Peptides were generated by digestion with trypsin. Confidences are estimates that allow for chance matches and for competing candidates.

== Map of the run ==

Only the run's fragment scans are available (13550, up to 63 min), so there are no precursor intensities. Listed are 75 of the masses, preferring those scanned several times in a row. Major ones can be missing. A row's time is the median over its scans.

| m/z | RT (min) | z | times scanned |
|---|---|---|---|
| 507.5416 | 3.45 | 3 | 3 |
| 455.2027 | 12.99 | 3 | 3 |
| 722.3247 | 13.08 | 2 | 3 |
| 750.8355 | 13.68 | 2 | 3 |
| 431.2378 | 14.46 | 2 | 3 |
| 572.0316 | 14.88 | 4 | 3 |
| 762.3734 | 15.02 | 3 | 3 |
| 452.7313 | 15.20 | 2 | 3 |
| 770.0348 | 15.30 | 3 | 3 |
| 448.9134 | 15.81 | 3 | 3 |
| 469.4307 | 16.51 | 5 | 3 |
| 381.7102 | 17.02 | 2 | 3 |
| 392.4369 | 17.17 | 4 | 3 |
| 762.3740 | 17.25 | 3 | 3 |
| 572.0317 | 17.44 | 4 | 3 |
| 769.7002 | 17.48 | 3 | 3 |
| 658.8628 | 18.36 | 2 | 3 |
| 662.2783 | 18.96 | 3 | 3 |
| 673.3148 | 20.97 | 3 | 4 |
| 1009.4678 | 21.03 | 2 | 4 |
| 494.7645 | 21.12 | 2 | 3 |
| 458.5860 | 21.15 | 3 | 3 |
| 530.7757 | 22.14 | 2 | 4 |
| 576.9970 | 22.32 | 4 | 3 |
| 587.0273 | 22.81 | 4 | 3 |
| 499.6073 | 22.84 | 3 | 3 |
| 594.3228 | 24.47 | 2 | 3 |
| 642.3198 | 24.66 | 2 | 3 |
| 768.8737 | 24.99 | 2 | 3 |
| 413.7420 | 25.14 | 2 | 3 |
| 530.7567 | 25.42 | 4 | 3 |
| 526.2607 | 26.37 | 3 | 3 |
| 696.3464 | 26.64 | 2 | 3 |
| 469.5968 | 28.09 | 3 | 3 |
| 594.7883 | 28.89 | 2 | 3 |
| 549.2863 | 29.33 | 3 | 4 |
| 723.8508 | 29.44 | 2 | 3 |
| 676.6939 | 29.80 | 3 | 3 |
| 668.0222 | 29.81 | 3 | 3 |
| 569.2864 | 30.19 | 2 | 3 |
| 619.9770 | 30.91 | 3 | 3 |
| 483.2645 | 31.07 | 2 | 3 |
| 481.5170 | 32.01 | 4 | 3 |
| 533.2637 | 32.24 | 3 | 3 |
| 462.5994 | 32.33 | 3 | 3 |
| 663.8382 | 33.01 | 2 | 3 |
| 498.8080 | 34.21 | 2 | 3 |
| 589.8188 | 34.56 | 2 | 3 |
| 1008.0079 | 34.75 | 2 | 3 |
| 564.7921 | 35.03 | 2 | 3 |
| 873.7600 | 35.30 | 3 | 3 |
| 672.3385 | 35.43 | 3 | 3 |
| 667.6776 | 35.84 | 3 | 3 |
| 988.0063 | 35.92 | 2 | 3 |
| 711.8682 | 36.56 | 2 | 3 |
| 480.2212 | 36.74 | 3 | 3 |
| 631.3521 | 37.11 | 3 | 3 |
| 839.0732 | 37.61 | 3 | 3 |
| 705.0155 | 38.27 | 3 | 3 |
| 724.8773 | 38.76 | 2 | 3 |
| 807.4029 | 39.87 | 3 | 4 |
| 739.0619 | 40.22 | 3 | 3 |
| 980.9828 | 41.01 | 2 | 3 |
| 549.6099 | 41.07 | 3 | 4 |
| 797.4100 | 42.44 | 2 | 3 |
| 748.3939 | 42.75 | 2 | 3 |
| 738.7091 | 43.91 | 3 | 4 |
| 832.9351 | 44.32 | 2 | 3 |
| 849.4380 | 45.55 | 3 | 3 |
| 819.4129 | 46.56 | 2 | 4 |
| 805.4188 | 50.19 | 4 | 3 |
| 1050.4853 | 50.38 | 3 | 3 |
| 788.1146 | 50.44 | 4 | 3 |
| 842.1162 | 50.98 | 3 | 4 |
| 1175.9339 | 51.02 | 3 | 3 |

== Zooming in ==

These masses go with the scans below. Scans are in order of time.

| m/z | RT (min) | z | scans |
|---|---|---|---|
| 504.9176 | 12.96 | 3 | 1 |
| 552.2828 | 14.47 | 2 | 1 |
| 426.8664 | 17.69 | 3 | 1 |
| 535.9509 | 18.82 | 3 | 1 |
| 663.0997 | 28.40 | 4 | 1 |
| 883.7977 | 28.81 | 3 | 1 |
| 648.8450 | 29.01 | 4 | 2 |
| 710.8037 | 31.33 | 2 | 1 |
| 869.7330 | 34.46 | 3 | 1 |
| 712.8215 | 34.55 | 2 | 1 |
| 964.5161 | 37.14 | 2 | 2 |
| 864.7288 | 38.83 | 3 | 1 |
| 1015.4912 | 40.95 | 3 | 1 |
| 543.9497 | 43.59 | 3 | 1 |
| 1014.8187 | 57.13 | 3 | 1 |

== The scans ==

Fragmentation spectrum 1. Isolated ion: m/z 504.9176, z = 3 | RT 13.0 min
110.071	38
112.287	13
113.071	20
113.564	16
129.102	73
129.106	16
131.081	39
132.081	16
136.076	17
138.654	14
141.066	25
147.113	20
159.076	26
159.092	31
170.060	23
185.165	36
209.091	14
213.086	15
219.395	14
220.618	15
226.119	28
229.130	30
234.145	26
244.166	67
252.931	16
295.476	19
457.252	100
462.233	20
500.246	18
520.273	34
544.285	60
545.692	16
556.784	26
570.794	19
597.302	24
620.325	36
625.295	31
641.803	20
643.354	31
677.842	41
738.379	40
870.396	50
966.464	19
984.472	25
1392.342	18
Fragment assignments: y4 = 457.25; y4^2+ = 229.13; y5 +S = 544.29; y6 +V = 643.35; y9 +EPD = 984.47; y10^2+ +R = 570.79; y11^2+ +V = 620.33; y12^2+ +D = 677.84; b2 +GT = 159.08; b8 = 870.40; y4-NH3^2+ = 220.62; y9-H2O = 966.46; b2-H2O = 141.07; a2 = 131.08; int DVRE = 500.25
Candidate peptides:
  GTDVREPDVSPQGR (prob. 99%)

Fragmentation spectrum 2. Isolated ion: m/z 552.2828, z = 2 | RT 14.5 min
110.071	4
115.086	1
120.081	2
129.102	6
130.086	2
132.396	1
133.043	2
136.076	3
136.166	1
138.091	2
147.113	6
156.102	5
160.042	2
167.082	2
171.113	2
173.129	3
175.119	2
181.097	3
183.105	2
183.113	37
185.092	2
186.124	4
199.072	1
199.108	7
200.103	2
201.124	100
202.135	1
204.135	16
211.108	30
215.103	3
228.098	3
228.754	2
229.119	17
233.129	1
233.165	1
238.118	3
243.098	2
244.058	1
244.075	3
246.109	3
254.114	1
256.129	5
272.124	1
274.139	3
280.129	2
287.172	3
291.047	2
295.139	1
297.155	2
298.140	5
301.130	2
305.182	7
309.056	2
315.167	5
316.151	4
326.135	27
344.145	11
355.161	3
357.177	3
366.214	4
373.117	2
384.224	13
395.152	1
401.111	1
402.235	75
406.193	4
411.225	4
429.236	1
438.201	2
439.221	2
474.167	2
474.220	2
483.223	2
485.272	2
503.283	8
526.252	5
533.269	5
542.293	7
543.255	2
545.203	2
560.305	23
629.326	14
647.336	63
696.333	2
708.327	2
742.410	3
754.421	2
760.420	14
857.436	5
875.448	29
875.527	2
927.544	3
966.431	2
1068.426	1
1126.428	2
Fragment assignments: y1 +K = 147.11; y2 +G = 204.14; y3 +T = 305.18; y4 +P = 402.24; y5 +T = 503.28; y6 +G = 560.31; y7 +S = 647.34; y8 +L = 760.42; y9 +D = 875.45; b2 +EV = 229.12; b3 +D = 344.15; y1-H2O = 129.10; y1-NH3 = 130.09; y2-H2O = 186.12; y3-H2O = 287.17; y4-H2O = 384.22; y5-H2O = 485.27; y6-H2O = 542.29; y7-H2O = 629.33; y7-H2O^2+ = 315.17; y8-H2O = 742.41; y9-H2O = 857.44; b2-H2O = 211.11; b3-H2O = 326.14; b4-H2O = 439.22; b5-H2O = 526.25; a2 = 201.12; a3 = 316.15; int TP-CO = 171.11; int TP-H2O = 181.10; int TP = 199.11; int VD = 215.10; int SGT-H2O = 228.10; int GTP-H2O = 238.12; int SGT = 246.11; int GTP = 256.13; int GTPT = 357.18
Candidate peptides:
  EVDLSGTPTGK (prob. 99%)

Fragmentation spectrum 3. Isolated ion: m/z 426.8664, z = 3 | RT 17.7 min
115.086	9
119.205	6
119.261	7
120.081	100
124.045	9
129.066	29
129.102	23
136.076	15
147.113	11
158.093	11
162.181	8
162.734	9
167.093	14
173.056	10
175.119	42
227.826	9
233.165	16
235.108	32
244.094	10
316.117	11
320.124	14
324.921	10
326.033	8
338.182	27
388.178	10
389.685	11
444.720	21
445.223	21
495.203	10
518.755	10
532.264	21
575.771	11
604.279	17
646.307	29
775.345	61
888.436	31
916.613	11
Fragment assignments: y1 +R = 175.12; y2 +Y = 338.18; y3 +H(+57.02) = 532.26; y4 +N = 646.31; y5 +E = 775.35; y5^2+ = 388.18; y6 +L = 888.44; y6^2+ = 444.72; y8^2+ +DF = 575.77; y9^2+ +G = 604.28; b2 +AG = 129.07; b3 +D = 244.09; y1-NH3 = 158.09; int GD = 173.06; int GDF = 320.12; immonium F = 120.08; immonium Y = 136.08; y6^2+ M+1 = 445.22
Candidate peptides:
  AGDFLENH(+57.02)YR (prob. 90%)

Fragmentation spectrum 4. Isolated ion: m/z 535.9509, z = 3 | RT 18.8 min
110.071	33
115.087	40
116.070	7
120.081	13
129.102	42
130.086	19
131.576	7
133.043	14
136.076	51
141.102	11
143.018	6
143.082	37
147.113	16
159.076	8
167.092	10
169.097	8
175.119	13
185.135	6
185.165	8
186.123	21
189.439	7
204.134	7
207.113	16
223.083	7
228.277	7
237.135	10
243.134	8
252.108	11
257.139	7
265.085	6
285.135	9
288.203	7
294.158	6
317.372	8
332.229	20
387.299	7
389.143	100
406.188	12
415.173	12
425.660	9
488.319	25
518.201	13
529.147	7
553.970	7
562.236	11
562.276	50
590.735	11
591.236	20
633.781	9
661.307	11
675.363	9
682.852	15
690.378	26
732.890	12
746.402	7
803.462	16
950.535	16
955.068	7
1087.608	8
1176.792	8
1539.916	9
Fragment assignments: y1 +K = 147.11; y2 +K(+57.02) = 332.23; y4 +GV = 488.32; y6 +SD = 690.38; y7 +I = 803.46; y8 +F = 950.54; y11^2+ +YNH = 682.85; b2 +AA = 143.08; y1-H2O = 129.10; y1-NH3 = 130.09; a2 = 115.09; int YNH = 415.17; immonium H = 110.07; immonium F = 120.08; immonium Y = 136.08
Candidate peptides:
  AAVYNHFISDGVK(+57.02)K (prob. 75%)

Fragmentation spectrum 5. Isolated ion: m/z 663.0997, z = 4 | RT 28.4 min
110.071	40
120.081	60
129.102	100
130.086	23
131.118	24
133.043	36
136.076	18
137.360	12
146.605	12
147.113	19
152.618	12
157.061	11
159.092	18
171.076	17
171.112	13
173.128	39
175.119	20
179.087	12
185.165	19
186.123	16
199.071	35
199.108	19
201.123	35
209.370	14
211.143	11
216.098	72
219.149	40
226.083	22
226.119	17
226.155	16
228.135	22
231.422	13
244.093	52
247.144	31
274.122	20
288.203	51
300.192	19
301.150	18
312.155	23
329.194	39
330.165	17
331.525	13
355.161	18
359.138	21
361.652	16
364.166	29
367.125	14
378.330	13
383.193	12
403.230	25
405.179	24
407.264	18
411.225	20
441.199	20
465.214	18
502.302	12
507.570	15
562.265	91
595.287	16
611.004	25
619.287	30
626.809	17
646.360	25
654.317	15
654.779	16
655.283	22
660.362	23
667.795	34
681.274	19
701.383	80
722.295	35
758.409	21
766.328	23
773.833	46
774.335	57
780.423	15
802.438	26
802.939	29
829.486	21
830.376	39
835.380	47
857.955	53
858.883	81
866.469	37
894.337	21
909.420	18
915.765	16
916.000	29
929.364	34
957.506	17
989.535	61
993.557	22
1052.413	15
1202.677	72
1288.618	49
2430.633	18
Fragment assignments: y1 +K = 147.11; y6 = 701.38; y7 +K = 829.49; y10 +PIY = 1202.68; y13^2+ +TD(+57.02)K = 802.44; y14^2+ +Q = 866.47; y15^2+ +V = 916.00; y15^3+ = 611.00; y16^2+ +F = 989.54; b2 +NE = 244.09; y1-H2O = 129.10; y1-NH3 = 130.09; y14-NH3^2+ = 857.96; b2-H2O = 226.08; a2 = 216.10; int SLV = 300.19; int ESL-H2O = 312.16; int ESL = 330.17; int PEQ = 355.16; int KPIY = 502.30; immonium F = 120.08; immonium Y = 136.08; y13^2+ M+1 = 802.94
Candidate peptides:
  NEESLVFVQTD(+57.02)KPIYKPEQTVK (prob. 20%)
  NEESLVFVQTDK(+57.02)PIYKPEQTVK (prob. 20%)

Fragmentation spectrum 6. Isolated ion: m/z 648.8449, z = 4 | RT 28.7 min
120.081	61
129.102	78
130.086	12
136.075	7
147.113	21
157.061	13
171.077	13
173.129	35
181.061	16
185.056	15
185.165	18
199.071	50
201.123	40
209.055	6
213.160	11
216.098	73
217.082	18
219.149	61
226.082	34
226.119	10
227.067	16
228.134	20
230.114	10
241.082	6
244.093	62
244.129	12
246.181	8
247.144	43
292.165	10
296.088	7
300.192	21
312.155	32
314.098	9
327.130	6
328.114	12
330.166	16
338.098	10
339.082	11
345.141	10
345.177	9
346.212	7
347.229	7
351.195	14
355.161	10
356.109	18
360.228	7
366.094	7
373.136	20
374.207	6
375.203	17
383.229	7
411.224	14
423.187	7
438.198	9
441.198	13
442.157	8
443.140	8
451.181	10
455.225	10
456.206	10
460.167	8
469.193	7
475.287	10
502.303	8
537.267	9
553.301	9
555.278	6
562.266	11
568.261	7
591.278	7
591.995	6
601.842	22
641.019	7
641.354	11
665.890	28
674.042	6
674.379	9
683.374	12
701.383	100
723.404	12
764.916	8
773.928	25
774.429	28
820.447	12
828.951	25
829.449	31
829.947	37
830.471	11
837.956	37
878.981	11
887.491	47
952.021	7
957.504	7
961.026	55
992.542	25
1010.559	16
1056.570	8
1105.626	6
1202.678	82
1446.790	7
Fragment assignments: y1 +K = 147.11; y2 +V = 246.18; y3 +T = 347.23; y4 +Q = 475.29; y6 +PE = 701.38; y6^2+ = 351.20; y8 +YK = 992.54; y9 +I = 1105.63; y10 +P = 1202.68; y10^2+ = 601.84; y11^2+ +K = 665.89; y12^2+ +D = 723.40; y13^2+ +T = 773.93; y14^2+ +Q = 837.96; y15^2+ +V = 887.49; y15^3+ = 592.00; y16^2+ +F = 961.03; y16^3+ = 641.02; y17^2+ +V = 1010.56; y17^3+ = 674.04; b2 +NE = 244.09; b3 +E = 373.14; b4 +S = 460.17; y1-H2O = 129.10; y1-NH3 = 130.09; y6-H2O = 683.37; y13-H2O^2+ = 764.92; y14-H2O^2+ = 828.95; y14-NH3^2+ = 829.45; y15-NH3^2+ = 878.98; y16-H2O^2+ = 952.02; b2-H2O = 226.08; b2-NH3 = 227.07; b3-NH3 = 356.11; b4-H2O = 442.16; b4-NH3 = 443.14; a2 = 216.10; a3 = 345.14; int SL-CO = 173.13; int LV-CO = 185.17; int ES-H2O = 199.07; int SL = 201.12; int LV = 213.16; int ES = 217.08; int VF-CO = 219.15; int VQ = 228.13; int QT = 230.11; int DK = 244.13; int VF = 247.14; int YK = 292.17; int SLV = 300.19; int ESL-H2O = 312.16; int ESL = 330.17; int TDK = 345.18; int VFV = 346.21; int PEQ = 355.16; int LVF = 360.23; int PIY = 374.21; int FVQ = 375.20; int PEQT = 456.21; int KPIY = 502.30; int PEQTV = 555.28; immonium F = 120.08; immonium Y = 136.08; y16^3+ M+1 = 641.35; y17^3+ M+1 = 674.38; y13^2+ M+1 = 774.43; y14-NH3^2+ M+1 = 829.95
Candidate peptides:
  NEESLVFVQTDKPIYKPEQTVK (prob. 99%)

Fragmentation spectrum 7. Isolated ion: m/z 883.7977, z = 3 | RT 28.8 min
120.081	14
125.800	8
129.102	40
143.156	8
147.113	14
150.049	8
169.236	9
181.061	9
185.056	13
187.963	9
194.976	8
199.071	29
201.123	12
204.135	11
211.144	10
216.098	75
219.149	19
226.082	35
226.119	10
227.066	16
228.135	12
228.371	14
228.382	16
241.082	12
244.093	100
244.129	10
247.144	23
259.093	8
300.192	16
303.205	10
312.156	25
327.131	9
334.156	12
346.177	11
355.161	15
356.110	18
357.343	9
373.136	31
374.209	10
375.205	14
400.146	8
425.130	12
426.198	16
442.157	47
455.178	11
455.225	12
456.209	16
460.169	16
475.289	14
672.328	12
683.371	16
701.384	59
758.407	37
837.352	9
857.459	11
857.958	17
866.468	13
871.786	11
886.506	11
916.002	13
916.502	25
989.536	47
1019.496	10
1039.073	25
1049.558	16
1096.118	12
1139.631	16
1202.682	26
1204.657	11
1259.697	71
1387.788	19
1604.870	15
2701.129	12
Against scan 6, the neutral mass is about 57.02 Da heavier. Shared peaks include scan 6's b2, b3, b4, y1, y4 and y6. Shifted by that mass, divided by the ion's charge: scan 6's y8 to 1049.56, y10 to 1259.70, y14^2+ to 866.47, y15^2+ to 916.00, y16^2+ to 989.54.
Fragment assignments: y1 +K = 147.11; y4 +QTV = 475.29; y6 +PE = 701.38; y7 +K(+57.02) = 886.51; y8 +Y = 1049.56; y10 +PI = 1259.70; y11 +K = 1387.79; y14^2+ +QTD = 866.47; y15^2+ +V = 916.00; y16^2+ +F = 989.54; y17^2+ +V = 1039.07; b2 +NE = 244.09; b3 +E = 373.14; b4 +S = 460.17; b6 +LV = 672.33; y1-H2O = 129.10; y6-H2O = 683.37; y14-H2O^2+ = 857.46; y14-NH3^2+ = 857.96; b2-H2O = 226.08; b2-NH3 = 227.07; b3-NH3 = 356.11; b4-H2O = 442.16; a2 = 216.10; int SL = 201.12; int PI = 211.14; int VF-CO = 219.15; int VQ = 228.14; int EE-H2O = 241.08; int DK = 244.13; int VF = 247.14; int EE = 259.09; int SLV = 300.19; int PEQ = 355.16; int PIY = 374.21; int FVQ = 375.21; int PEQT = 456.21; immonium F = 120.08; y15^2+ M+1 = 916.50
Candidate peptides:
  NEESLVFVQTDKPIYK(+57.02)PEQTVK (prob. 65%)
  NEESLVFVQTDKPIYKPE(+57.02)QTVK (prob. 10%)

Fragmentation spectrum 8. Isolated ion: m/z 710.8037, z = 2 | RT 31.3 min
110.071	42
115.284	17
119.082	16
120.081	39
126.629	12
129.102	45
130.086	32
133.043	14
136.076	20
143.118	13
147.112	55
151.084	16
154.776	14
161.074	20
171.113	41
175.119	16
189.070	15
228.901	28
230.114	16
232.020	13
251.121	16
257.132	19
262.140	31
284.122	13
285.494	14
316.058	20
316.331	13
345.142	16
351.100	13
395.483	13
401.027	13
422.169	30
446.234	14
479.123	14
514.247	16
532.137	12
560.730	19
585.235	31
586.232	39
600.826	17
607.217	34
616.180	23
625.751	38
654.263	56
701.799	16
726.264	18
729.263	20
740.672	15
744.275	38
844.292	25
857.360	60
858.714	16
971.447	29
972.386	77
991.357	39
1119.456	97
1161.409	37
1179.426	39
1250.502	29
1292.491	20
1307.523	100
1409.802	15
Fragment assignments: y1 +K = 147.11; y2 +D(+21.98) = 284.12; y4 +YC(+57.02) = 607.22; y5 +H = 744.28; y6 +L = 857.36; y7 +D = 972.39; y8 +F = 1119.46; y9 +M = 1250.50; y9^2+ = 625.75; y10 +G = 1307.52; y10^2+ = 654.26; b2 +LG = 171.11; y1-H2O = 129.10; y1-NH3 = 130.09; y5-H2O = 726.26; a2 = 143.12; prec-H2O^2+ = 701.80; int GM-CO = 161.07; int GM = 189.07; immonium H = 110.07; immonium F = 120.08; immonium C(cam) = 133.04; immonium Y = 136.08
Candidate peptides:
  LGMFDLHYC(+57.02)DK and a sodium ion in place of a proton (+21.982 Da), position not fixed by the fragments (prob. 90%)

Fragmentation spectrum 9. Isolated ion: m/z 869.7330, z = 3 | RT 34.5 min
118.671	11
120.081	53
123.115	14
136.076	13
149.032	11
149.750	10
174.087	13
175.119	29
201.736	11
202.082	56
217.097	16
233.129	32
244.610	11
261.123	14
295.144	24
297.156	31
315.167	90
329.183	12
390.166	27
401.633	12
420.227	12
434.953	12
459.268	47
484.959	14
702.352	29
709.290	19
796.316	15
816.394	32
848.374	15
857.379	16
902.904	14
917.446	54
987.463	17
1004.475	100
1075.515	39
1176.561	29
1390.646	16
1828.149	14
Fragment assignments: y1 +R = 175.12; y4 +GNL = 459.27; y6 +NE = 702.35; y7 +N = 816.39; y8 +T = 917.45; y9 +S = 1004.48; y10 +A = 1075.52; y11 +T = 1176.56; b2 +NS = 202.08; b3 +L = 315.17; y15-NH3^2+ = 848.37; b3-H2O = 297.16; a2 = 174.09; int PY-CO = 233.13; int PY = 261.12; int FF = 295.14; int PYE = 390.17; int PYEM(+15.99)TA = 709.29; immonium F = 120.08; immonium Y = 136.08
Candidate peptides:
  NSLFFSAQPYEM(+15.99)TASTNNEGNLR (prob. 90%)

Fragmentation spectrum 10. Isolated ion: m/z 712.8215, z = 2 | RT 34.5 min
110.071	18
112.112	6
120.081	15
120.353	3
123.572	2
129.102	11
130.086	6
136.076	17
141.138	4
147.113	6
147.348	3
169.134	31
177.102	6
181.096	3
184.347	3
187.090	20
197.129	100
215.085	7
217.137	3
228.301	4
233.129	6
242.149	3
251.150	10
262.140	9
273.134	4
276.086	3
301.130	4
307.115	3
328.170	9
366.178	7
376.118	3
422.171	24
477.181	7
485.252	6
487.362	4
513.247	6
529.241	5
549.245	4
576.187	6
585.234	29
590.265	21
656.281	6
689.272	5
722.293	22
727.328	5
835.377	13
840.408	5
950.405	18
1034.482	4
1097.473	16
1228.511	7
Fragment assignments: y1 +K = 147.11; y2 +D = 262.14; y3 +C(+57.02) = 422.17; y4 +Y = 585.23; y5 +H = 722.29; y6 +L = 835.38; y7 +D = 950.41; y8 +F = 1097.47; y8^2+ = 549.25; y9 +M = 1228.51; b2 +(+26.02)-LG = 197.13; b3 +M = 328.17; b5 +FD = 590.27; b7 +LH = 840.41; y1-H2O = 129.10; y1-NH3 = 130.09; a1 = 112.11; a2 = 169.13; int LH = 251.15; int HY-CO = 273.13; int HY = 301.13; int DLH = 366.18; int FDLH = 513.25; int DLHY = 529.24; int HYC(+57.02)D = 576.19; immonium H = 110.07; immonium F = 120.08; immonium Y = 136.08
Candidate peptides:
  (+26.02)-LGMFDLHYC(+57.02)DK (prob. 80%)

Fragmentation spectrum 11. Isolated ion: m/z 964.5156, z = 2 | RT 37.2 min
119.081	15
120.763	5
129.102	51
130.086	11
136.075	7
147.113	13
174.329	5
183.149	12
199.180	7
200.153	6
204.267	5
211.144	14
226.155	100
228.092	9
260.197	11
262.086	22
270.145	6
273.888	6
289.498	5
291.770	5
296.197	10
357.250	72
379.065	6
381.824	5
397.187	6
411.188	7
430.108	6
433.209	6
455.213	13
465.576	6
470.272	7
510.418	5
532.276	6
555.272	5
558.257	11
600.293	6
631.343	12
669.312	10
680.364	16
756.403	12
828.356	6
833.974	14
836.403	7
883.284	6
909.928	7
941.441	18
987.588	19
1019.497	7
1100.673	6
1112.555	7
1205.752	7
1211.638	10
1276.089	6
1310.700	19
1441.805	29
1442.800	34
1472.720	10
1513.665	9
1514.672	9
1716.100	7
Fragment assignments: y1 +K = 147.11; y2 +L = 260.20; y3 +P = 357.25; y9 = 987.59; y10 +L = 1100.67; y13 +PDE = 1441.81; y15^2+ +PK = 833.97; b2 +TC(+57.02) = 262.09; b7 = 828.36; b8 +L = 941.44; b13 = 1472.72; y1-H2O = 129.10; y1-NH3 = 130.09; int VVP = 296.20; int PFST = 433.21; int PDEL = 455.21; int PFSTV = 532.28; int PFSTVV = 631.34; int PKPDEL = 680.36; y13 M+1 = 1442.80
Candidate peptides:
  TC(+57.02)PKPDELPFSTVVPLK (prob. 99%)

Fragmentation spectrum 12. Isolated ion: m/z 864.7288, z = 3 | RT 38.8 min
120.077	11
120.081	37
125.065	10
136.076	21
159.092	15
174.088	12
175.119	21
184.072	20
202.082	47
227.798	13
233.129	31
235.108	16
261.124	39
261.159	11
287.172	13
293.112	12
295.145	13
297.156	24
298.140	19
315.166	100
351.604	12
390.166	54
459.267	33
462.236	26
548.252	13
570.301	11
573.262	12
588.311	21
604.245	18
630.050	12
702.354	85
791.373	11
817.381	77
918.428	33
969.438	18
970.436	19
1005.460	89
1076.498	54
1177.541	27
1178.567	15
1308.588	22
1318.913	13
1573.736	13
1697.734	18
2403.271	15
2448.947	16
Relative to scan 9, this peptide measures about 15.01 Da lighter. Recurring here: scan 9's b2, b3, y1, y4 and y6.
Fragment assignments: y1 +R = 175.12; y4 +GNL = 459.27; y5 +E = 588.31; y6 +N = 702.35; y7 +N(+0.98) = 817.38; y8 +T = 918.43; y9 +S = 1005.46; y10 +A = 1076.50; y11 +T = 1177.54; y12 +M = 1308.59; y15 +PYE = 1697.73; b2 +NS = 202.08; b3 +L = 315.17; b4 +F = 462.24; y5-H2O = 570.30; b2-H2O = 184.07; b3-H2O = 297.16; b3-NH3 = 298.14; a2 = 174.09; a3 = 287.17; int PY-CO = 233.13; int FS = 235.11; int PY = 261.12; int LF = 261.16; int YE = 293.11; int FF = 295.15; int PYE = 390.17; immonium F = 120.08; immonium Y = 136.08
Candidate peptides:
  NSLFFSAQPYEMTASTN(+0.98)NEGNLR (prob. 98%)

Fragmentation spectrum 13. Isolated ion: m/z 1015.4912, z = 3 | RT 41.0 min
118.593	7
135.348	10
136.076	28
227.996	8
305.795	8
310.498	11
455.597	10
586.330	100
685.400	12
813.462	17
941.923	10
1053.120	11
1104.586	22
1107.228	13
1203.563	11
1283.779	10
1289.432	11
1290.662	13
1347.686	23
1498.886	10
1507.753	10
Fragment assignments: y6 = 586.33; y7 +V = 685.40; y8 +Q = 813.46; y10 +YQ = 1104.59; y11 +W = 1290.66; y12 +G = 1347.69; immonium Y = 136.08
Candidate peptides:
  VSITC(+57.02)SGSSNNIGSYAVGWYQQVPGSGLR (prob. 60%)

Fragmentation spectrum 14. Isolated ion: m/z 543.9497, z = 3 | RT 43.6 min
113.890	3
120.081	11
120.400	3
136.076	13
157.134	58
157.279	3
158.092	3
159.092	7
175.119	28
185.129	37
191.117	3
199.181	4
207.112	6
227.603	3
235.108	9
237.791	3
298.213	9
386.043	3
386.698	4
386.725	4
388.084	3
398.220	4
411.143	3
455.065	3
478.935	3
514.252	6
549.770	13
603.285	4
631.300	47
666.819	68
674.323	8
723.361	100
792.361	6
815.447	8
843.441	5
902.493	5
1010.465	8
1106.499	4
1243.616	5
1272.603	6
Fragment assignments: no assignments
Candidate peptides: none found

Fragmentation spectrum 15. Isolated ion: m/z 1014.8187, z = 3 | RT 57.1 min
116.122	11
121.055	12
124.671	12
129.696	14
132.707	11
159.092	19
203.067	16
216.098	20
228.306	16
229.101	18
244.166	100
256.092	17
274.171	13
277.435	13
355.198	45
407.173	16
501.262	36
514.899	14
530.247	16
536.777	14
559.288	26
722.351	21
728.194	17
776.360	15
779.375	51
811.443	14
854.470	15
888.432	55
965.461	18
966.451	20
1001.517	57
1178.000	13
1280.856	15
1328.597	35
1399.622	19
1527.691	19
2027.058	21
Fragment assignments: y2 +PK = 244.17; y4 +WE = 559.29; y5 +Y = 722.35; y6 +G = 779.38; y7 +W = 965.46; y10 +SEF = 1328.60; y11 +A = 1399.62; y12 +Q = 1527.69; b2 +MP = 229.10; b5 +MGL = 530.25; b9 = 888.43; b10 +I = 1001.52; y3-H2O = 355.20; int DS = 203.07; int SQ = 216.10; int WGY = 407.17; immonium W = 159.09
Candidate peptides:
  MPMGLSTGLIADSQIQASEFWGYWEPK (prob. 90%)

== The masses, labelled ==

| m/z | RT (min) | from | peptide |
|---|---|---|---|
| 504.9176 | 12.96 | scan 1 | GTDVREPDVSPQGR |
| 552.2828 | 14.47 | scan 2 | EVDLSGTPTGK |
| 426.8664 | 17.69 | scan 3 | AGDFLENH(+57.02)YR |
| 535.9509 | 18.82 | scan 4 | AAVYNHFISDGVK(+57.02)K (uncertain) |
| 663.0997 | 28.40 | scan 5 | NEESLVFVQTD(+57.02)KPIYKPEQTVK (only a guess) |
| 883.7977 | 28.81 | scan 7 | NEESLVFVQTDKPIYK(+57.02)PEQTVK (uncertain) |
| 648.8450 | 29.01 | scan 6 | NEESLVFVQTDKPIYKPEQTVK |
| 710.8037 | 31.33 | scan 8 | LGMFDLHYC(+57.02)DK with a sodium ion in place of a proton (+21.982 Da); the site is not settled |
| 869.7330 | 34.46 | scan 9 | NSLFFSAQPYEM(+15.99)TASTNNEGNLR |
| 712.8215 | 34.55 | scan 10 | (+26.02)-LGMFDLHYC(+57.02)DK (uncertain) |
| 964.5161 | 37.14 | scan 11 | TC(+57.02)PKPDELPFSTVVPLK |
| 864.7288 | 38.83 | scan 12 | NSLFFSAQPYEMTASTN(+0.98)NEGNLR |
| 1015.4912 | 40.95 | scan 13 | VSITC(+57.02)SGSSNNIGSYAVGWYQQVPGSGLR (uncertain) |
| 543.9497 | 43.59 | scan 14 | not assigned |
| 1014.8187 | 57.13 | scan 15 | MPMGLSTGLIADSQIQASEFWGYWEPK |